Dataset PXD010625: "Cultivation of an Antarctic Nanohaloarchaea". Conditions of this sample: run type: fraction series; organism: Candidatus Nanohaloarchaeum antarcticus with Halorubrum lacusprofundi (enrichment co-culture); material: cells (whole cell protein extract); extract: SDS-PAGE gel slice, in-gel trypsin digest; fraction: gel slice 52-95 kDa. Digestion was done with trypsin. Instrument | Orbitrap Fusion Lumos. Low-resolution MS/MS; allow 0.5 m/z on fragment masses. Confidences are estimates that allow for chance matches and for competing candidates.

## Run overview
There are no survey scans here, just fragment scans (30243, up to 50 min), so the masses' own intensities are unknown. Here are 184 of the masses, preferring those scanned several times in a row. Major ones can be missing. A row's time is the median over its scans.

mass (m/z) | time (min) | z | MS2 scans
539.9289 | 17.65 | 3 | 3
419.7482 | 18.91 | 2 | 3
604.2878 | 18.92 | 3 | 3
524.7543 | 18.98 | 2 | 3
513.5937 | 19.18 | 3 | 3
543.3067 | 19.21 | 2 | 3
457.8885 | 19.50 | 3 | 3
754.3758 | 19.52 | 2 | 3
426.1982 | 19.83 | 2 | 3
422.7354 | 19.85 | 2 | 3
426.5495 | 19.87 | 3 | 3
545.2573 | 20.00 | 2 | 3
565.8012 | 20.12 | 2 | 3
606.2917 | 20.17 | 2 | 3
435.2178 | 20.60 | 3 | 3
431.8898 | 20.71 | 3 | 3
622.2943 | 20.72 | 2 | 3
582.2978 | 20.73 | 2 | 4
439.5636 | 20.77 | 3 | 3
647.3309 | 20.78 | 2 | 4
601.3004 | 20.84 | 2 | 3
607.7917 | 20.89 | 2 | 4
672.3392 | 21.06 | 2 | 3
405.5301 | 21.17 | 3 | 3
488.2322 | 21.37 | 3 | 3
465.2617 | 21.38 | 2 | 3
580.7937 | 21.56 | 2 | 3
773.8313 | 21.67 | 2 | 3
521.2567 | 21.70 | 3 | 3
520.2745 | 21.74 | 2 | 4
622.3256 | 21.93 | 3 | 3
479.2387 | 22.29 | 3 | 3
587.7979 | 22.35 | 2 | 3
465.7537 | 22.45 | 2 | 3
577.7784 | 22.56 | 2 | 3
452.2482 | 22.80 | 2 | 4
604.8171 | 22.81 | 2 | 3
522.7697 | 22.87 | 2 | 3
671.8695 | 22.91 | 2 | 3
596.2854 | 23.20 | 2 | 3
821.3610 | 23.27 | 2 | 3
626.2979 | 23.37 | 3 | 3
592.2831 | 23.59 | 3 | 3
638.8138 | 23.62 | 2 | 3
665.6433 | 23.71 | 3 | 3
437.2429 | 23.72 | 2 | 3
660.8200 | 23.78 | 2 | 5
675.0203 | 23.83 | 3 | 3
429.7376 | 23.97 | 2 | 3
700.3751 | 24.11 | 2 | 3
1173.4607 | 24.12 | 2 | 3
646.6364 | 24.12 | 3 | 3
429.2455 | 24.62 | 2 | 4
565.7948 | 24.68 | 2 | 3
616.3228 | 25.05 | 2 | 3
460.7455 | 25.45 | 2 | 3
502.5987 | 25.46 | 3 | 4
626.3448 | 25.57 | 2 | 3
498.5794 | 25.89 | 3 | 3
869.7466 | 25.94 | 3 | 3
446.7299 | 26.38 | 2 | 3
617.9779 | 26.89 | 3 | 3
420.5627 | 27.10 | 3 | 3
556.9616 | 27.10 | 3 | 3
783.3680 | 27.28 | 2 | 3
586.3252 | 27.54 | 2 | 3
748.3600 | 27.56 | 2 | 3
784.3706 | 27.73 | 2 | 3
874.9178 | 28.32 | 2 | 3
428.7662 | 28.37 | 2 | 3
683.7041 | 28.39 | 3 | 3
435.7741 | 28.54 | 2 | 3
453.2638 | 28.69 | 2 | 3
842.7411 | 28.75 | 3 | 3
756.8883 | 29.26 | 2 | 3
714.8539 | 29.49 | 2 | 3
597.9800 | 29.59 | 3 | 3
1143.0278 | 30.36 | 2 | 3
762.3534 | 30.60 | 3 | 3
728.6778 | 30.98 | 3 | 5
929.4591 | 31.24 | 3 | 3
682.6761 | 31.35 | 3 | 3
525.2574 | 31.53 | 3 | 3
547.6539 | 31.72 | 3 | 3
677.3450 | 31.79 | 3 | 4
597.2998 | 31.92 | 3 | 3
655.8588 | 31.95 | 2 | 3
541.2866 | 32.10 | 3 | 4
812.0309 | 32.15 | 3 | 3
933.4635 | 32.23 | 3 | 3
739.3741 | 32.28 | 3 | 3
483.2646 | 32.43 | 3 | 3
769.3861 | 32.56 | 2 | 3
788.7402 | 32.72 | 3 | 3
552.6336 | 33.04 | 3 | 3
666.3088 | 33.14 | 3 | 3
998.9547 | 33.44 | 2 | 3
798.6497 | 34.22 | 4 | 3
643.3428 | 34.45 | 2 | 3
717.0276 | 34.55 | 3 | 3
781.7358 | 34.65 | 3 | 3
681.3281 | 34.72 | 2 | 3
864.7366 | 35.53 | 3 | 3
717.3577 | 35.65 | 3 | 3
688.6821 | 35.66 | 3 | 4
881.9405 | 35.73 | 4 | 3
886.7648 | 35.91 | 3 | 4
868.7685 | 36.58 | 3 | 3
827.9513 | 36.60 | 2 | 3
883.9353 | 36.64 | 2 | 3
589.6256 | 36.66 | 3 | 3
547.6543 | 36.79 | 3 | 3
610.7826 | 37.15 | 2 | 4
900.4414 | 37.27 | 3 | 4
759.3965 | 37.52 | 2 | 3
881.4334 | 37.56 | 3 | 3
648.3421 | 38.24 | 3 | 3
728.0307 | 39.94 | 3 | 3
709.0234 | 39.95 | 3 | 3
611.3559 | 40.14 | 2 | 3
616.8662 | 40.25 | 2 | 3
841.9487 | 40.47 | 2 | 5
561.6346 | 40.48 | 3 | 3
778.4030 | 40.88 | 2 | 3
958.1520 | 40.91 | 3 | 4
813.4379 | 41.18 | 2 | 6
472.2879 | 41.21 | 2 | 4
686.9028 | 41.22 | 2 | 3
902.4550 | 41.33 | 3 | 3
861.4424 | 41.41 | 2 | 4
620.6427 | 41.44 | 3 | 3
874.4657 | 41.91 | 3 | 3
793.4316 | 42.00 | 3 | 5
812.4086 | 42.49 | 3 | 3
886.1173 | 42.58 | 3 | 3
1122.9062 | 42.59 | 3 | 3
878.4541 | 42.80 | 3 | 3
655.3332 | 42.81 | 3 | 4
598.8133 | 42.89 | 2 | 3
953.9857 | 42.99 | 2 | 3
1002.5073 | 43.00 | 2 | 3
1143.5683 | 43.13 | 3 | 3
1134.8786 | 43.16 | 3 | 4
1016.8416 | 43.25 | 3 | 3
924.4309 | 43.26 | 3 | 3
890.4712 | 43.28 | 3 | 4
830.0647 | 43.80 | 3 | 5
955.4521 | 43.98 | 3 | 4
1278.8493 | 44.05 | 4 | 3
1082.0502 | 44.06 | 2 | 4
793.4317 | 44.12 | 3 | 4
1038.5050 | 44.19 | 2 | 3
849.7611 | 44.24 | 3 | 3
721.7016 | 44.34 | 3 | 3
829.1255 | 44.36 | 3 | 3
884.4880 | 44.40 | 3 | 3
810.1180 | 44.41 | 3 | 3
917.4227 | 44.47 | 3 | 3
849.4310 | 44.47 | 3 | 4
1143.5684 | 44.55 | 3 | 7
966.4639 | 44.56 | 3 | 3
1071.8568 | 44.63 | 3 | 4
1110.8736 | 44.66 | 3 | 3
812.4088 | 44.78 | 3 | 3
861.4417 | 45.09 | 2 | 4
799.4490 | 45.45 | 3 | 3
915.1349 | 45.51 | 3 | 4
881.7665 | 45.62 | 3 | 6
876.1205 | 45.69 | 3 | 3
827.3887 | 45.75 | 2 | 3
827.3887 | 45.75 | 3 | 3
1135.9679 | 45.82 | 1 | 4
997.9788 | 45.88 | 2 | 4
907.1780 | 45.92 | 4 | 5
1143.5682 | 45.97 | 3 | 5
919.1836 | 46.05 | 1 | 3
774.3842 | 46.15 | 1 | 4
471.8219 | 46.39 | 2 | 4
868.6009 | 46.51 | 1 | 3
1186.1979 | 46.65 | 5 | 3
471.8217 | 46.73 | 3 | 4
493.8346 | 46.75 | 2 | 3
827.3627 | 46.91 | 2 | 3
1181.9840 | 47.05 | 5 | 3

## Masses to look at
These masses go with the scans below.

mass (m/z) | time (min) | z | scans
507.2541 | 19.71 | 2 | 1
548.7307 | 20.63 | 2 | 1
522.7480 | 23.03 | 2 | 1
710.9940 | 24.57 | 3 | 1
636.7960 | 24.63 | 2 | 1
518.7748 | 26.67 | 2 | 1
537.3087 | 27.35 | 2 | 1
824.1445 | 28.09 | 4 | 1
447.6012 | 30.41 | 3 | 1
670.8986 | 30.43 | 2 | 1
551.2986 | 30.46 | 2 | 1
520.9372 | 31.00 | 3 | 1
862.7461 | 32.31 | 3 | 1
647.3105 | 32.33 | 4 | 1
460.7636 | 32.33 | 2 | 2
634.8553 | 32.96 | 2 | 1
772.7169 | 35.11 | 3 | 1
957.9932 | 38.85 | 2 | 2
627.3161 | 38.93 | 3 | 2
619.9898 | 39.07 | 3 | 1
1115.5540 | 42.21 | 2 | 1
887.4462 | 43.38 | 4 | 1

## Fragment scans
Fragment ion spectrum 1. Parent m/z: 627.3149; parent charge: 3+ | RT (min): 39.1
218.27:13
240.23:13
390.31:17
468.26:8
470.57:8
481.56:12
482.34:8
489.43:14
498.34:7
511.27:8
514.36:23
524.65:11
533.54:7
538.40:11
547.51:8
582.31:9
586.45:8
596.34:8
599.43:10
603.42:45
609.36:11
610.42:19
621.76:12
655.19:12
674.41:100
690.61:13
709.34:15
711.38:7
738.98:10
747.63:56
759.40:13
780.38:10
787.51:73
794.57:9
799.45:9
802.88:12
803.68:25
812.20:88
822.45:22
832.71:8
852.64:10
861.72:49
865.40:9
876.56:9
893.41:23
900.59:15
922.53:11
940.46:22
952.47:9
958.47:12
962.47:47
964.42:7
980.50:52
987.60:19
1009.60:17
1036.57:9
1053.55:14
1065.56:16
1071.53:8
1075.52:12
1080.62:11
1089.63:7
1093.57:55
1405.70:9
Likeliest peptide: GTVENADLASLLANVGDAK with a sodium ion in place of a proton (+21.982 Da) (unlocalised) (0.90)
Assignments: {"218.27": "y_2+", "390.31": "y_4+", "489.43": "y_5+", "603.42": "y_6+", "674.41": "y_7+", "787.51": "y_8+", "900.59": "y_9+", "987.60": "y_10+", "655.19": "y_13++", "690.61": "y_14++", "747.63": "y_15++", "812.20": "y_16++", "861.72": "y_17++", "709.34": "b_7+", "822.45": "b_8+", "893.41": "b_9+", "980.50": "b_10+", "1093.57": "b_11+", "547.51": "b_11++", "852.64": "y_17-H2O++", "240.23": "b_3-H2O+", "962.47": "b_10-H2O+", "1075.52": "b_11-H2O+", "538.40": "b_11-H2O++", "621.76": "prec-H2O+++"}

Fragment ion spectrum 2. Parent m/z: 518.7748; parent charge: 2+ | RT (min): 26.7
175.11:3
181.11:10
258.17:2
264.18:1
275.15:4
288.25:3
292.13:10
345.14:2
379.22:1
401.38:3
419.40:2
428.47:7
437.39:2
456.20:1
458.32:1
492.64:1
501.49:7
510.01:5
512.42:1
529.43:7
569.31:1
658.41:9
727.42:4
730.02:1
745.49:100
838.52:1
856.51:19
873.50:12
Likeliest peptide: YQSEQLLR (0.99)
Assignments: {"175.11": "y_1+", "288.25": "y_2+", "401.38": "y_3+", "529.43": "y_4+", "658.41": "y_5+", "745.49": "y_6+", "873.50": "y_7+", "292.13": "b_2+", "379.22": "b_3+", "727.42": "y_6-H2O+", "856.51": "y_7-NH3+", "428.47": "y_7-H2O++", "275.15": "b_2-NH3+", "264.18": "a_2+", "510.01": "prec-H2O++"}

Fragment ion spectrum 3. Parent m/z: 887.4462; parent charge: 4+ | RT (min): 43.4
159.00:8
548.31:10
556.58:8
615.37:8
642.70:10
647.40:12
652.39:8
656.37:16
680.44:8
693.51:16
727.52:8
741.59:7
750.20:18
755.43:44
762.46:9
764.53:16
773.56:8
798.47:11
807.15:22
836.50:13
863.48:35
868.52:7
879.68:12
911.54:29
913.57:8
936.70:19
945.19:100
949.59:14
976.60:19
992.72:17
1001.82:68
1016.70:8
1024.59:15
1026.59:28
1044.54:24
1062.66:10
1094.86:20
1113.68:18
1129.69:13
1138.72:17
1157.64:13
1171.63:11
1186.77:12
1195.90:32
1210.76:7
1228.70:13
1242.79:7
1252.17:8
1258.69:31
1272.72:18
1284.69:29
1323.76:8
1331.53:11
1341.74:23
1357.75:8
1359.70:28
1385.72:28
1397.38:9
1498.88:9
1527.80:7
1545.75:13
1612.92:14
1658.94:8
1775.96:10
Likeliest peptide: AREGELVMGTIDSWLIYNLTGNHITDVTNASR (0.99)
Assignments: {"548.31": "y_5+", "647.40": "y_6+", "762.46": "y_7+", "863.48": "y_8+", "976.60": "y_9+", "1113.68": "y_10+", "1284.69": "y_12+", "1385.72": "y_13+", "693.51": "y_13++", "1498.88": "y_14+", "750.20": "y_14++", "1612.92": "y_15+", "807.15": "y_15++", "1775.96": "y_16+", "945.19": "y_17++", "1001.82": "y_18++", "1094.86": "y_19++", "1195.90": "y_21++", "1252.17": "y_22++", "1331.53": "y_24++", "656.37": "b_6+", "755.43": "b_7+", "1044.54": "b_10+", "1157.64": "b_11+", "1272.72": "b_12+", "1359.70": "b_13+", "680.44": "b_13++", "1545.75": "b_14+", "773.56": "b_14++", "1658.94": "b_15+", "1210.76": "y_11-NH3+", "879.68": "y_16-H2O++", "992.72": "y_18-H2O++", "1186.77": "y_21-H2O++", "868.52": "b_8-H2O+", "1026.59": "b_10-H2O+", "1341.74": "b_13-H2O+", "1527.80": "b_14-H2O+", "1129.69": "a_11+ or y_20-NH3++", "159.00": "imm W"}

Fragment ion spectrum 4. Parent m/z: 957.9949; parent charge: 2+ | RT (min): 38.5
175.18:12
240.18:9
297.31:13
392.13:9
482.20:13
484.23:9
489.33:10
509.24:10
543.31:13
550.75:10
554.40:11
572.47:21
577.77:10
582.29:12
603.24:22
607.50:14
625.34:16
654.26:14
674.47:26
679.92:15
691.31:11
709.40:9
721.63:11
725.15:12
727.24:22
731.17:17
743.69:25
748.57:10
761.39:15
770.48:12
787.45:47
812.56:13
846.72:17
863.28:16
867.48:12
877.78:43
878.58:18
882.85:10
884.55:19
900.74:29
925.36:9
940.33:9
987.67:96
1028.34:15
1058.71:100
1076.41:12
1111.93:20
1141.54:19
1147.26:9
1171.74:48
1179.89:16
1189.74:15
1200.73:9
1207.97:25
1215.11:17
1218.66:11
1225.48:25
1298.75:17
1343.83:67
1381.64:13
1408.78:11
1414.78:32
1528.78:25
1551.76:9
Against scan 1, the neutral mass is about 35.05 Da heavier. The peaks in common include scan 1's y_5+, y_6+, y_7+, y_8+, y_9+ and y_10+.
Likeliest peptide: GTVENAD(+57.02)LASLLANVGDAK (0.90)
Assignments: {"489.33": "y_5+", "603.24": "y_6+", "674.47": "y_7+", "787.45": "y_8+", "900.74": "y_9+", "987.67": "y_10+", "1058.71": "y_11+", "1171.74": "y_12+", "1343.83": "y_13+", "1414.78": "y_14+", "1528.78": "y_15+", "572.47": "b_6+", "770.48": "y_8-NH3+", "240.18": "b_3-H2O+", "484.23": "b_5-NH3+", "554.40": "b_6-H2O+", "727.24": "b_7-NH3+", "1408.78": "b_14-H2O+"}

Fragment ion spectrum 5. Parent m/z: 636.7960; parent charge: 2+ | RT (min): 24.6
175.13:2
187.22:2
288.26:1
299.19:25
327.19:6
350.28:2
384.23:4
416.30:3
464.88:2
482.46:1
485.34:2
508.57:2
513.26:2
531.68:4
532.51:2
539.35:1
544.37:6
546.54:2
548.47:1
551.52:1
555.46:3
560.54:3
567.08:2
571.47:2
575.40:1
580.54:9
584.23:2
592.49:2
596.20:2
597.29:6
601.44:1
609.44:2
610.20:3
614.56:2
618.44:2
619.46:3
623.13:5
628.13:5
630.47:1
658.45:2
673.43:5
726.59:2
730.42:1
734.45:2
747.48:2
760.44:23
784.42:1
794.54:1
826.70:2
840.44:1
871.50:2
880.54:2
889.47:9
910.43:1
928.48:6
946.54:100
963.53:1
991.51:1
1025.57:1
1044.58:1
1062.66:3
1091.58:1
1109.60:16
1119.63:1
Likeliest peptide: YYGESEQQLR (0.99)
Assignments: {"416.30": "y_3+", "544.37": "y_4+", "673.43": "y_5+", "760.44": "y_6+", "889.47": "y_7+", "946.54": "y_8+", "1109.60": "y_9+", "555.46": "y_9++", "327.19": "b_2+", "384.23": "b_3+", "928.48": "y_8-H2O+", "299.19": "a_2+"}

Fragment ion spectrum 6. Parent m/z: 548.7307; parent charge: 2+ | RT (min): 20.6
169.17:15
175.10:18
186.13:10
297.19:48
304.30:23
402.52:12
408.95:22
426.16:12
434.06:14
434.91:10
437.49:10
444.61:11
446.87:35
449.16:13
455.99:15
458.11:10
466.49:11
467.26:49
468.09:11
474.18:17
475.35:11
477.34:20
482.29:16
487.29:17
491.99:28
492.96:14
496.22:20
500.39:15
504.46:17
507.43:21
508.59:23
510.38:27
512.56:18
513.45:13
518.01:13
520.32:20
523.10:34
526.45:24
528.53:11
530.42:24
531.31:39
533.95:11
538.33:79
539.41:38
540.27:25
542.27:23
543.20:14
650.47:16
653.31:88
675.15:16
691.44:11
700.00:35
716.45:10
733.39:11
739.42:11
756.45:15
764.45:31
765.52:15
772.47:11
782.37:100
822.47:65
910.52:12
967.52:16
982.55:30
Likeliest peptide: EGQEDAYER (0.99)
Assignments: {"175.10": "y_1+", "304.30": "y_2+", "467.26": "y_3+", "538.33": "y_4+", "653.31": "y_5+", "782.37": "y_6+", "910.52": "y_7+", "967.52": "y_8+", "520.32": "y_4-H2O+", "169.17": "b_2-H2O+", "297.19": "b_3-H2O+", "426.16": "b_4-H2O+", "468.09": "y_3+ isotope"}

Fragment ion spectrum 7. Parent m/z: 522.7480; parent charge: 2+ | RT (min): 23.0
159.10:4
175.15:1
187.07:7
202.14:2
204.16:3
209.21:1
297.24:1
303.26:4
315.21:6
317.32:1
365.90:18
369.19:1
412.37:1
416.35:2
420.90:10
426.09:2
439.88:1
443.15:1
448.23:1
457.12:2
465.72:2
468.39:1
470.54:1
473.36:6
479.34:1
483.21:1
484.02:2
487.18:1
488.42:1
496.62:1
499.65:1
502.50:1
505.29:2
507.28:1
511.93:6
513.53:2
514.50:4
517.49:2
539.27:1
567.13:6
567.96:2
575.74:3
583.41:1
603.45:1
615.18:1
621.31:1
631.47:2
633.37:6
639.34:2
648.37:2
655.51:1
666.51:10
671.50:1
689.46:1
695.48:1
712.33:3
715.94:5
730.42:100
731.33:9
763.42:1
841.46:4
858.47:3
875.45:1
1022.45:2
Likeliest peptide: DAQPC(+57.02)GLGAR (0.99)
Assignments: {"303.26": "y_3+", "473.36": "y_5+", "633.37": "y_6+", "730.42": "y_7+", "365.90": "y_7++", "858.47": "y_8+", "187.07": "b_2+", "315.21": "b_3+", "712.33": "y_7-H2O+", "841.46": "y_8-NH3+", "420.90": "y_8-H2O++", "159.10": "a_2+", "731.33": "y_7+ isotope"}

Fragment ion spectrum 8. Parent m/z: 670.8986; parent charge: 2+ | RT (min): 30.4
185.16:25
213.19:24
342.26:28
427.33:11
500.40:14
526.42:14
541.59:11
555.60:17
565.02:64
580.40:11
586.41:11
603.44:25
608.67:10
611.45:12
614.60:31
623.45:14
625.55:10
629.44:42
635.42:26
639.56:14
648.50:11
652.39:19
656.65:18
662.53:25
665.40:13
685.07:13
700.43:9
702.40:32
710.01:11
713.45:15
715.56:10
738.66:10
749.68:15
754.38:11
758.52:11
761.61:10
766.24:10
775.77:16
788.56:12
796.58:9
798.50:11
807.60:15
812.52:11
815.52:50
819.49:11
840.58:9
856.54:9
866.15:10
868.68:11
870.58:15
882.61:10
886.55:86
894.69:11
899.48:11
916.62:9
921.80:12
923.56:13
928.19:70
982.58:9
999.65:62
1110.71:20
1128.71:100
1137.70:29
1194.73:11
Likeliest peptide: LVELALVRNEGK (0.99)
Assignments: {"603.44": "y_5+", "702.40": "y_6+", "815.52": "y_7+", "886.55": "y_8+", "999.65": "y_9+", "500.40": "y_9++", "1128.71": "y_10+", "565.02": "y_10++", "614.60": "y_11++", "213.19": "b_2+", "342.26": "b_3+", "526.42": "b_5+", "639.56": "b_6+", "738.66": "b_7+", "894.69": "b_8+", "1137.70": "b_10+", "1194.73": "b_11+", "798.50": "y_7-NH3+", "982.58": "y_9-NH3+", "1110.71": "y_10-H2O+", "185.16": "a_2+", "427.33": "a_4+", "611.45": "a_6+"}

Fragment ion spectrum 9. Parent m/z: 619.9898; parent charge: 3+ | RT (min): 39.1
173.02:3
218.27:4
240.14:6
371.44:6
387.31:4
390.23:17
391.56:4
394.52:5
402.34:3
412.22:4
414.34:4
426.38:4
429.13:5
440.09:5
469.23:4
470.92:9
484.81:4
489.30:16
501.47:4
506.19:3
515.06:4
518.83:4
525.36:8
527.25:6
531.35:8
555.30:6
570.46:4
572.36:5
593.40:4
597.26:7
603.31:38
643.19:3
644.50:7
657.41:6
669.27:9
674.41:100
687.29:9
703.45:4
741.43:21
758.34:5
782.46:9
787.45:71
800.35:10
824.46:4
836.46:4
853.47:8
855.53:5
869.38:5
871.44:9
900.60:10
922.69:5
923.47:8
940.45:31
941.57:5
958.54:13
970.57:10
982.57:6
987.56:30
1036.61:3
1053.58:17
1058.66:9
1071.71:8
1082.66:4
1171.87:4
Compared with scan 4, this peptide measures about 57.03 Da lighter. Recurring here: that scan's b_6+, y_5+, y_6+, y_7+, y_8+, y_9+, y_10+ and y_11+.
Likeliest peptide: GTVENADLASLLANVGDAK (0.99)
Assignments: {"218.27": "y_2+", "390.23": "y_4+", "489.30": "y_5+", "603.31": "y_6+", "674.41": "y_7+", "787.45": "y_8+", "900.60": "y_9+", "987.56": "y_10+", "1058.66": "y_11+", "387.31": "b_4+", "572.36": "b_6+", "687.29": "b_7+", "800.35": "b_8+", "871.44": "b_9+", "958.54": "b_10+", "1071.71": "b_11+", "657.41": "y_7-NH3+", "970.57": "y_10-NH3+", "240.14": "b_3-H2O+", "555.30": "b_6-NH3+", "669.27": "b_7-H2O+", "782.46": "b_8-H2O+", "853.47": "b_9-H2O+", "940.45": "b_10-H2O+", "470.92": "b_10-H2O++", "1053.58": "b_11-H2O+", "527.25": "b_11-H2O++", "941.57": "b_10-H2O+ isotope"}

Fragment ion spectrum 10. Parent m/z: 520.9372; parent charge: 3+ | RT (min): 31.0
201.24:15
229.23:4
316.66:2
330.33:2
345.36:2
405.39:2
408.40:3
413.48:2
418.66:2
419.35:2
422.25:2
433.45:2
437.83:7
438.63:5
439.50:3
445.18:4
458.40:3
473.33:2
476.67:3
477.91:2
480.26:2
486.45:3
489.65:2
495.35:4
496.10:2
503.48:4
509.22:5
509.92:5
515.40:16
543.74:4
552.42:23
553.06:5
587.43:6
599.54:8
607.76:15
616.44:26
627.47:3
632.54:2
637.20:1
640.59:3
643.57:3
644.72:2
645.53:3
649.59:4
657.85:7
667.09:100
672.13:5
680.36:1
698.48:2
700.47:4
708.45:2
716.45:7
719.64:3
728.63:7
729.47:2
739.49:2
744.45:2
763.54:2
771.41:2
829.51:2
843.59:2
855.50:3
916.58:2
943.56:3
Likeliest peptide: DLTQNDLESLTRR (0.95)
Assignments: {"437.83": "y_7++", "495.35": "y_8++", "552.42": "y_9++", "616.44": "y_10++", "667.09": "y_11++", "229.23": "b_2+", "458.40": "b_4+", "201.24": "a_2+"}

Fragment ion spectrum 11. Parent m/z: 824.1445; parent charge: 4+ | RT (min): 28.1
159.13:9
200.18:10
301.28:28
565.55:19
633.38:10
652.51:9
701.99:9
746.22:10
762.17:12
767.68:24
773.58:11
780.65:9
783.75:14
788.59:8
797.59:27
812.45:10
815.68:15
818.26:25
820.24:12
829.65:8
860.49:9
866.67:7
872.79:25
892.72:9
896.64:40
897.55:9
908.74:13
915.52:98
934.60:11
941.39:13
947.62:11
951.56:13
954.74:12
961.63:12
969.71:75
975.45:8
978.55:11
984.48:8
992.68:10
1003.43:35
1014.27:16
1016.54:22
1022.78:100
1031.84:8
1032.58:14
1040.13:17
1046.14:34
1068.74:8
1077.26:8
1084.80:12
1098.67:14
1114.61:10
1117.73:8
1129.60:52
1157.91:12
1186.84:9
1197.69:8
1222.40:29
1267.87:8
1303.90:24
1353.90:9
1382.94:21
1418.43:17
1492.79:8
Likeliest peptide: SAAGTYGAYFSRPGN(+0.98)GIC(+57.02)HQVHKENFAAPGK (0.70); or SAAGTYGAYFSRPGNGIC(+57.02)HQ(+0.98)VHKENFAAPGK (0.25)
These differ only in where the modification sits.
Assignments, assuming the first: {"301.28": "y_3+", "961.63": "y_9+", "1197.69": "y_11+", "954.74": "y_17++", "1031.84": "y_19++", "818.26": "y_22+++", "872.79": "y_23+++", "915.52": "y_25+++", "969.71": "y_26+++", "1003.43": "y_27+++", "1046.14": "y_29+++", "159.13": "b_2+", "866.67": "y_23-H2O+++", "1040.13": "b_20-H2O++ or y_29-H2O+++", "1098.67": "y_10+ or b_21++"}

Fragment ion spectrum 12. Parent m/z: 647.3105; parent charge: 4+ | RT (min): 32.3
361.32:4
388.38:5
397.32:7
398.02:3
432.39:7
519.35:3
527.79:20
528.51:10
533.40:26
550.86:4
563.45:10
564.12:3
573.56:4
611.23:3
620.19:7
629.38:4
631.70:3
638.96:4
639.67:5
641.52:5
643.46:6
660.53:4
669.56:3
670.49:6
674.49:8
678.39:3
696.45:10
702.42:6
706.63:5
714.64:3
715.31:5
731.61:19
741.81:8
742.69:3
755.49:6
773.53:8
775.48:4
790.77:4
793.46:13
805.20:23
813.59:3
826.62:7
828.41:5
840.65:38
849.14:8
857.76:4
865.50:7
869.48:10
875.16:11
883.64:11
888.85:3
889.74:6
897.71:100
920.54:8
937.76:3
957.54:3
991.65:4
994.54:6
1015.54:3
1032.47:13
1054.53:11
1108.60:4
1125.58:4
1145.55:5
Likeliest peptide: RQELIDEYREEFANPYTAADR (0.99)
Assignments: {"361.32": "y_3+", "432.39": "y_4+", "533.40": "y_5+", "696.45": "y_6+", "793.46": "y_7+", "1125.58": "y_10+", "563.45": "y_10++", "755.49": "b_6+", "731.61": "b_11++", "840.65": "b_13++", "897.71": "b_14++", "678.39": "y_6-H2O+", "775.48": "y_7-H2O+"}

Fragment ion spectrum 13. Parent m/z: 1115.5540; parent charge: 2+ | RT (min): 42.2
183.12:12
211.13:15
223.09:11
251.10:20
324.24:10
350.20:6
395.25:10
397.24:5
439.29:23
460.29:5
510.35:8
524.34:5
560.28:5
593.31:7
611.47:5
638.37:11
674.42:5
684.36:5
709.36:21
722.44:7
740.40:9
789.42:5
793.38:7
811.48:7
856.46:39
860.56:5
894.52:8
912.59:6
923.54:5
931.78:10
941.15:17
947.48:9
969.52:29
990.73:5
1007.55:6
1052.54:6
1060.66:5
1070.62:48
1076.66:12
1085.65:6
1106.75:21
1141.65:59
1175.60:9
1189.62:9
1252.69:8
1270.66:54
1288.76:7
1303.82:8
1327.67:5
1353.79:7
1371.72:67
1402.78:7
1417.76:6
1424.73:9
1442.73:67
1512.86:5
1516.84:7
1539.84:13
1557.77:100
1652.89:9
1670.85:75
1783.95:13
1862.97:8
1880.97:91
Likeliest peptide: SYVPILDATEATLFANEGYR (0.99)
Assignments: {"395.25": "y_3+", "524.34": "y_4+", "638.37": "y_5+", "709.36": "y_6+", "856.46": "y_7+", "969.52": "y_8+", "1070.62": "y_9+", "1141.65": "y_10+", "1270.66": "y_11+", "1371.72": "y_12+", "1442.73": "y_13+", "1557.77": "y_14+", "1670.85": "y_15+", "1783.95": "y_16+", "1880.97": "y_17+", "941.15": "y_17++", "990.73": "y_18++", "251.10": "b_2+", "350.20": "b_3+", "560.28": "b_5+", "1052.54": "y_9-H2O+", "1252.69": "y_11-H2O+", "1353.79": "y_12-H2O+", "1424.73": "y_13-H2O+", "1539.84": "y_14-H2O+", "1652.89": "y_15-H2O+", "1862.97": "y_17-H2O+", "223.09": "a_2+", "1106.75": "prec-H2O++"}

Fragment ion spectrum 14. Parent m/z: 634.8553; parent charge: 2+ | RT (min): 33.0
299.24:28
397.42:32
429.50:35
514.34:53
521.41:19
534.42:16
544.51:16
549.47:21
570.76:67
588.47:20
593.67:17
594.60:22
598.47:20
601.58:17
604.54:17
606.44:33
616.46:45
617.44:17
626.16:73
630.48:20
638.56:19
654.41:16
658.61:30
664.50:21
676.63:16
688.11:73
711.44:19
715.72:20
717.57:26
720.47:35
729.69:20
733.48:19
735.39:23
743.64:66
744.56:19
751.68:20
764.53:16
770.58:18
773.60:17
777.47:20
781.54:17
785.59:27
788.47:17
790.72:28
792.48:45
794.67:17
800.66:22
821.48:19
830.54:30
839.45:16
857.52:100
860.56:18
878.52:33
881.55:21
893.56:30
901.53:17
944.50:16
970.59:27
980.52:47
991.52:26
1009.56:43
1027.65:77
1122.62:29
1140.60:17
Likeliest peptide: GAIGIHDLTMLK (0.99)
Assignments: {"720.47": "y_6+", "857.52": "y_7+", "429.50": "y_7++", "970.59": "y_8+", "1027.65": "y_9+", "514.34": "y_9++", "1140.60": "y_10+", "570.76": "y_10++", "606.44": "y_11++", "299.24": "b_4+", "549.47": "b_6+", "664.50": "b_7+", "777.47": "b_8+", "878.52": "b_9+", "1009.56": "b_10+", "1122.62": "b_11+", "860.56": "b_9-H2O+", "991.52": "b_10-H2O+", "521.41": "a_6+", "626.16": "prec-H2O++"}

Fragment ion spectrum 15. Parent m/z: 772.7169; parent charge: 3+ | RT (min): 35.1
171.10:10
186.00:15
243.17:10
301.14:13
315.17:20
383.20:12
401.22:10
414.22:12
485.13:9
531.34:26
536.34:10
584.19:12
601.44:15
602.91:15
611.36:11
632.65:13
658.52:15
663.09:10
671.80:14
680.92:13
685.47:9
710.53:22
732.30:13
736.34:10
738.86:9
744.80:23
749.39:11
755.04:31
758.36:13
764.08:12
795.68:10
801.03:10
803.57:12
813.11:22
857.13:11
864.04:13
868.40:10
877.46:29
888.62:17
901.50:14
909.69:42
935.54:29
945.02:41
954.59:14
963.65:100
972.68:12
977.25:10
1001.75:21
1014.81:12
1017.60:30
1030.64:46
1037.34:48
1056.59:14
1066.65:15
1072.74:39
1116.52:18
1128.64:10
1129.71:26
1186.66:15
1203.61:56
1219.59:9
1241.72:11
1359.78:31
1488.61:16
Likeliest peptide: ANEIASELEGVSDAQEHYILK (0.99)
Assignments: {"536.34": "y_4+", "1116.52": "y_9+", "1203.61": "y_10+", "1359.78": "y_12+", "1488.61": "y_13+", "744.80": "y_13++", "909.69": "y_16++", "945.02": "y_17++", "186.00": "b_2+", "315.17": "b_3+", "658.52": "b_13++", "972.68": "b_18++", "243.17": "y_2-NH3+", "857.13": "y_15-H2O++", "963.65": "b_18-H2O++", "1001.75": "y_18++ or y_8+"}

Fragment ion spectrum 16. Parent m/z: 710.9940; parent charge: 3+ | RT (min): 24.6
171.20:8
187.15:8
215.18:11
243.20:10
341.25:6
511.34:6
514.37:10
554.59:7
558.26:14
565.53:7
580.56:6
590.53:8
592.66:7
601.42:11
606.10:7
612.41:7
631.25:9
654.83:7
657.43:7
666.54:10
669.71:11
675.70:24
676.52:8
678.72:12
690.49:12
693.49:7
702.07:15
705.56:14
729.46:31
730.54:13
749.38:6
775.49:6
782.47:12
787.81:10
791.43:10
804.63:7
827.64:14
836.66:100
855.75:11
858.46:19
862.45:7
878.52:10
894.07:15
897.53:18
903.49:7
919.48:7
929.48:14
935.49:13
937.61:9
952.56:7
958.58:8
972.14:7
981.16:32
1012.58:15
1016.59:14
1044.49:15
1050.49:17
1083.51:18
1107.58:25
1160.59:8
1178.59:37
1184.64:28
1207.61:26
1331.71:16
Likeliest peptide: VASSDPDGAFTADGDVDKHAR (0.99)
Assignments: {"511.34": "y_4+", "897.53": "y_8+", "1012.58": "y_9+", "1083.51": "y_10+", "1184.64": "y_11+", "1331.71": "y_12+", "666.54": "y_12++", "702.07": "y_13++", "787.81": "y_15++", "836.66": "y_16++", "558.26": "y_16+++", "894.07": "y_17++", "937.61": "y_18++", "981.16": "y_19++", "1016.59": "y_20++", "171.20": "b_2+", "729.46": "b_8+", "657.43": "y_12-H2O++", "827.64": "y_16-H2O++", "972.14": "y_19-H2O++", "782.47": "b_9-H2O+", "929.48": "b_10-H2O+"}

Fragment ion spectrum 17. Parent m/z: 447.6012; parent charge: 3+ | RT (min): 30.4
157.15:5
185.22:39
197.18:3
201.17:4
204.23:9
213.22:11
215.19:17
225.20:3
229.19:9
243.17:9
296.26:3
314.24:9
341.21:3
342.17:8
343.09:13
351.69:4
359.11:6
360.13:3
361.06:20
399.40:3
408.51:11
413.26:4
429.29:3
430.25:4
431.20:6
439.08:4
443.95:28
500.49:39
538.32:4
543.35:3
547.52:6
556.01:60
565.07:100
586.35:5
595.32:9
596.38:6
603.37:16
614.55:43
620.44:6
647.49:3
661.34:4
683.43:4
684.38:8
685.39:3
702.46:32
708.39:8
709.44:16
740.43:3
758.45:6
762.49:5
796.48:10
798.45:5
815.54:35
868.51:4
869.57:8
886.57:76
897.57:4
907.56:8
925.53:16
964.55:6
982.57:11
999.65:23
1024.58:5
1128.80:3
Same neutral mass as scan 8, in a different charge state and at about the same time. Recurring here: scan 8's y_6+, y_7+, y_8+, y_9+, y_9++, y_10+, y_10++ and y_11++.
Likeliest peptide: LVELALVRNEGK (0.99)
Assignments: {"204.23": "y_2+", "603.37": "y_5+", "702.46": "y_6+", "351.69": "y_6++", "815.54": "y_7+", "408.51": "y_7++", "886.57": "y_8+", "443.95": "y_8++", "999.65": "y_9+", "500.49": "y_9++", "1128.80": "y_10+", "565.07": "y_10++", "614.55": "y_11++", "213.22": "b_2+", "342.17": "b_3+", "429.29": "y_4-H2O+", "430.25": "y_4-NH3+", "586.35": "y_5-NH3+", "868.51": "y_8-H2O+", "869.57": "y_8-NH3+", "556.01": "y_10-H2O++", "361.06": "b_7-H2O++", "185.22": "a_2+", "314.24": "a_3+", "229.19": "y_6-H2O+++ or y_6-NH3+++"}

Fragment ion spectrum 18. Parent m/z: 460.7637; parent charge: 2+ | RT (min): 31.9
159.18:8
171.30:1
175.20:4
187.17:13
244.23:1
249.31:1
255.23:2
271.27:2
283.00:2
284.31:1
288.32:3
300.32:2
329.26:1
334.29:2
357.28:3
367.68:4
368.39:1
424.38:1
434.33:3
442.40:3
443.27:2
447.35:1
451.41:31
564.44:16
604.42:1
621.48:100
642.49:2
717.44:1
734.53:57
Likeliest peptide: GELGIYIR (0.99)
Assignments: {"175.20": "y_1+", "288.32": "y_2+", "451.41": "y_3+", "564.44": "y_4+", "621.48": "y_5+", "734.53": "y_6+", "367.68": "y_6++", "187.17": "b_2+", "300.32": "b_3+", "357.28": "b_4+", "434.33": "y_3-NH3+", "159.18": "a_2+", "442.40": "a_5+"}

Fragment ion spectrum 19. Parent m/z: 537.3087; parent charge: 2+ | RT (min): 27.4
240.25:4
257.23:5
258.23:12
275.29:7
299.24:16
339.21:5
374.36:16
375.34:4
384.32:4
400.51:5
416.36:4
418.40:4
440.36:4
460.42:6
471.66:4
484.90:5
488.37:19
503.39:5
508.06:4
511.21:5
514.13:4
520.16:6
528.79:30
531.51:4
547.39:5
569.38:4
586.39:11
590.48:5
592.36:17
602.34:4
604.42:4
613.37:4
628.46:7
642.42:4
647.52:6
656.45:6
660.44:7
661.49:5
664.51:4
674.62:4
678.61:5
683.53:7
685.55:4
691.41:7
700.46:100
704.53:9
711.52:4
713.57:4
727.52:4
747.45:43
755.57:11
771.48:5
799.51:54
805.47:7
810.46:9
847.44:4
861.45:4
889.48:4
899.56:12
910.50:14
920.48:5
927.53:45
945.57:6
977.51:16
Likeliest peptide: RAFLPDVQK (0.85)
Assignments: {"275.29": "y_2+", "374.36": "y_3+", "586.39": "y_5+", "488.37": "b_4+", "700.46": "b_6+", "799.51": "b_7+", "927.53": "b_8+", "257.23": "y_2-H2O+", "258.23": "y_2-NH3+", "569.38": "y_5-NH3+", "910.50": "b_8-NH3+", "771.48": "a_7+", "899.56": "y_8-H2O+ or a_8+"}

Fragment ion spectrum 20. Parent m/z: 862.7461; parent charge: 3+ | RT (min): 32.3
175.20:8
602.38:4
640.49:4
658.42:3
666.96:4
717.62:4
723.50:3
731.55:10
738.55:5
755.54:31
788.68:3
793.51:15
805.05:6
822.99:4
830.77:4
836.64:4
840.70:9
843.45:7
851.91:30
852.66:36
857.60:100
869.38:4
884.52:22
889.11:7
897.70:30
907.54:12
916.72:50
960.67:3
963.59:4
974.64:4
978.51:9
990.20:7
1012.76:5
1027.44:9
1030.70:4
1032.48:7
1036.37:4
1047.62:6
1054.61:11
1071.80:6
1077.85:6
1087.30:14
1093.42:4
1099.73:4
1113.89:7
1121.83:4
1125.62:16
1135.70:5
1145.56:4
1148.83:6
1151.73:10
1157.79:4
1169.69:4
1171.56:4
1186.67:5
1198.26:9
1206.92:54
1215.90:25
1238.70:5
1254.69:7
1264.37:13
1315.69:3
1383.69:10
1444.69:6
The same neutral mass as scan 12, in a different charge state and at about the same time. Shared peaks include that scan's b_6+, b_11++, b_13++, b_14++, y_7+ and y_10+.
Likeliest peptide: RQELIDEYREEFANPYTAADR (0.99)
Assignments: {"175.20": "y_1+", "793.51": "y_7+", "907.54": "y_8+", "978.51": "y_9+", "1125.62": "y_10+", "1254.69": "y_11+", "1383.69": "y_12+", "851.91": "y_14++", "916.72": "y_15++", "1087.30": "y_18++", "1151.73": "y_19++", "1215.90": "y_20++", "640.49": "b_5+", "755.54": "b_6+", "884.52": "b_7+", "1047.62": "b_8+", "602.38": "b_9++", "666.96": "b_10++", "731.55": "b_11++", "840.70": "b_13++", "897.70": "b_14++", "1027.44": "b_16++", "1206.92": "b_20++", "738.55": "b_6-NH3+", "1186.67": "b_9-NH3+", "1315.69": "b_10-NH3+"}

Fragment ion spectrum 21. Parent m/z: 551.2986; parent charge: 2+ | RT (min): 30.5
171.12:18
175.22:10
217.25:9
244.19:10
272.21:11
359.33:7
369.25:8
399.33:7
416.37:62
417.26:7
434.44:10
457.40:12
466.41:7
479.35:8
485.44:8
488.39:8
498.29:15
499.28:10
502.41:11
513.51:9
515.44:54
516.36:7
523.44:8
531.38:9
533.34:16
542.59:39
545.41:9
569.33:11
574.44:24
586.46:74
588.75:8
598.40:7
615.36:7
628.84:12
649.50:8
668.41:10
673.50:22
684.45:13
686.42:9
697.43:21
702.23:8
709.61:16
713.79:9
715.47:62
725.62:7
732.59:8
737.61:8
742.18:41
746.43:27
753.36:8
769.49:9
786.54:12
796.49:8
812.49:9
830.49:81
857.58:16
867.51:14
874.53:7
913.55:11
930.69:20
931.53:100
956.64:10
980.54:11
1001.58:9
Likeliest peptide: GLTDEAVGALR (0.99)
Assignments: {"175.22": "y_1+", "359.33": "y_3+", "416.37": "y_4+", "515.44": "y_5+", "586.46": "y_6+", "715.47": "y_7+", "830.49": "y_8+", "931.53": "y_9+", "466.41": "y_9++", "171.12": "b_2+", "272.21": "b_3+", "686.42": "b_7+", "399.33": "y_4-NH3+", "697.43": "y_7-H2O+", "812.49": "y_8-H2O+", "913.55": "y_9-H2O+", "369.25": "b_4-H2O+", "498.29": "b_5-H2O+", "569.33": "b_6-H2O+", "668.41": "b_7-H2O+", "796.49": "b_9-H2O+", "244.19": "a_3+", "488.39": "a_5+", "542.59": "prec-H2O++", "417.26": "y_4+ isotope"}

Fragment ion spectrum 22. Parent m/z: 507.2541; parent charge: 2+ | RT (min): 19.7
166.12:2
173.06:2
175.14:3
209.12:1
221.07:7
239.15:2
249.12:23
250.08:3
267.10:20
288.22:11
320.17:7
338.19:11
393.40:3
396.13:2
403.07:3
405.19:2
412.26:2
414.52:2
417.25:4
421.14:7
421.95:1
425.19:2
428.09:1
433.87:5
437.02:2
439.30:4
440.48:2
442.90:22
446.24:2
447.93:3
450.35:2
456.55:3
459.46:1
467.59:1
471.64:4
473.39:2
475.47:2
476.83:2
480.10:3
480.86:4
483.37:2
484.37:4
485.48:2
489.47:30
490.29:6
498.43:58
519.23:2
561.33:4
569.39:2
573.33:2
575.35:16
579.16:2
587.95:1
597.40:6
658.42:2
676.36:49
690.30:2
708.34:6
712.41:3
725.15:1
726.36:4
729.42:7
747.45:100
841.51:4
Likeliest peptide: EHATSAEIR (0.99)
Assignments: {"175.14": "y_1+", "288.22": "y_2+", "417.25": "y_3+", "575.35": "y_5+", "676.36": "y_6+", "747.45": "y_7+", "442.90": "y_8++", "267.10": "b_2+", "338.19": "b_3+", "439.30": "b_4+", "597.40": "b_6+", "726.36": "b_7+", "658.42": "y_6-H2O+", "729.42": "y_7-H2O+", "249.12": "b_2-H2O+", "320.17": "b_3-H2O+", "421.14": "b_4-H2O+", "708.34": "b_7-H2O+", "239.15": "a_2+", "498.43": "prec-H2O++", "421.95": "b_4-H2O+ isotope"}

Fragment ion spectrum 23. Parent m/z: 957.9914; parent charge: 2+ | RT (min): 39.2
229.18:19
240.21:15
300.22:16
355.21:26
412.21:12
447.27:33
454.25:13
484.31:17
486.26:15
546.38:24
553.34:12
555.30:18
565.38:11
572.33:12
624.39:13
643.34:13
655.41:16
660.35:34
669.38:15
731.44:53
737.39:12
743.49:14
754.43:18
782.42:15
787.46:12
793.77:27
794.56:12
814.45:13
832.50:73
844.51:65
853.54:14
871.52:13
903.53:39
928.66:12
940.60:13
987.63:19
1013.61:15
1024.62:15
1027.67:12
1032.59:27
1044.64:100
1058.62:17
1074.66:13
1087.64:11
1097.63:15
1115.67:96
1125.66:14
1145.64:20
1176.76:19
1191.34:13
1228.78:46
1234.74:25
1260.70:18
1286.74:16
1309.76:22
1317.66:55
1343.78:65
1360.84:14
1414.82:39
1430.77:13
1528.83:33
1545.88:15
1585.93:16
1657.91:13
Same precursor as scan 4. A modification may sit on another residue here, which would move the fragments between the two sites. Recurring here: scan 4's b_6+, y_13+, y_14+ and y_15+.
Likeliest peptide: GTVENADLASLLANVGD(+57.02)AK (0.70)
Assignments: {"447.27": "y_4+", "546.38": "y_5+", "660.35": "y_6+", "731.44": "y_7+", "844.51": "y_8+", "1044.64": "y_10+", "1115.67": "y_11+", "1228.78": "y_12+", "1343.78": "y_13+", "1414.82": "y_14+", "1528.83": "y_15+", "1657.91": "y_16+", "572.33": "b_6+", "871.52": "b_9+", "643.34": "y_6-NH3+", "1097.63": "y_11-H2O+", "240.21": "b_3-H2O+", "484.31": "b_5-NH3+", "555.30": "b_6-NH3+", "669.38": "b_7-H2O+", "782.42": "b_8-H2O+", "853.54": "b_9-H2O+"}

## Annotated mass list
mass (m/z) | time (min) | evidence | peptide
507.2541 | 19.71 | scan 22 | EHATSAEIR
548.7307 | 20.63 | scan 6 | EGQEDAYER
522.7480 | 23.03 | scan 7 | DAQPC(+57.02)GLGAR
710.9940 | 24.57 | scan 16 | VASSDPDGAFTADGDVDKHAR
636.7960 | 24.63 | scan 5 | YYGESEQQLR
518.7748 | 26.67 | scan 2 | YQSEQLLR
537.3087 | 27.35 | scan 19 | RAFLPDVQK
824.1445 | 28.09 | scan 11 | SAAGTYGAYFSRPGN(+0.98)GIC(+57.02)HQVHKENFAAPGK (site uncertain)
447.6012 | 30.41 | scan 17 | LVELALVRNEGK
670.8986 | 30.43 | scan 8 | LVELALVRNEGK
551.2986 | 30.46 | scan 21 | GLTDEAVGALR
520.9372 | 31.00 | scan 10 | DLTQNDLESLTRR
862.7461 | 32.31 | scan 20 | RQELIDEYREEFANPYTAADR
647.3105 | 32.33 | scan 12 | RQELIDEYREEFANPYTAADR
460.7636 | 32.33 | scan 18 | GELGIYIR
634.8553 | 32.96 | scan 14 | GAIGIHDLTMLK
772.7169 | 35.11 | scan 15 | ANEIASELEGVSDAQEHYILK
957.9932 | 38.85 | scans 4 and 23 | GTVENAD(+57.02)LASLLANVGDAK
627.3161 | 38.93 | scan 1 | GTVENADLASLLANVGDAK with a sodium ion in place of a proton (+21.982 Da); the site is not settled
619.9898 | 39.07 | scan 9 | GTVENADLASLLANVGDAK
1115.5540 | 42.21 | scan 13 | SYVPILDATEATLFANEGYR
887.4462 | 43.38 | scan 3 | AREGELVMGTIDSWLIYNLTGNHITDVTNASR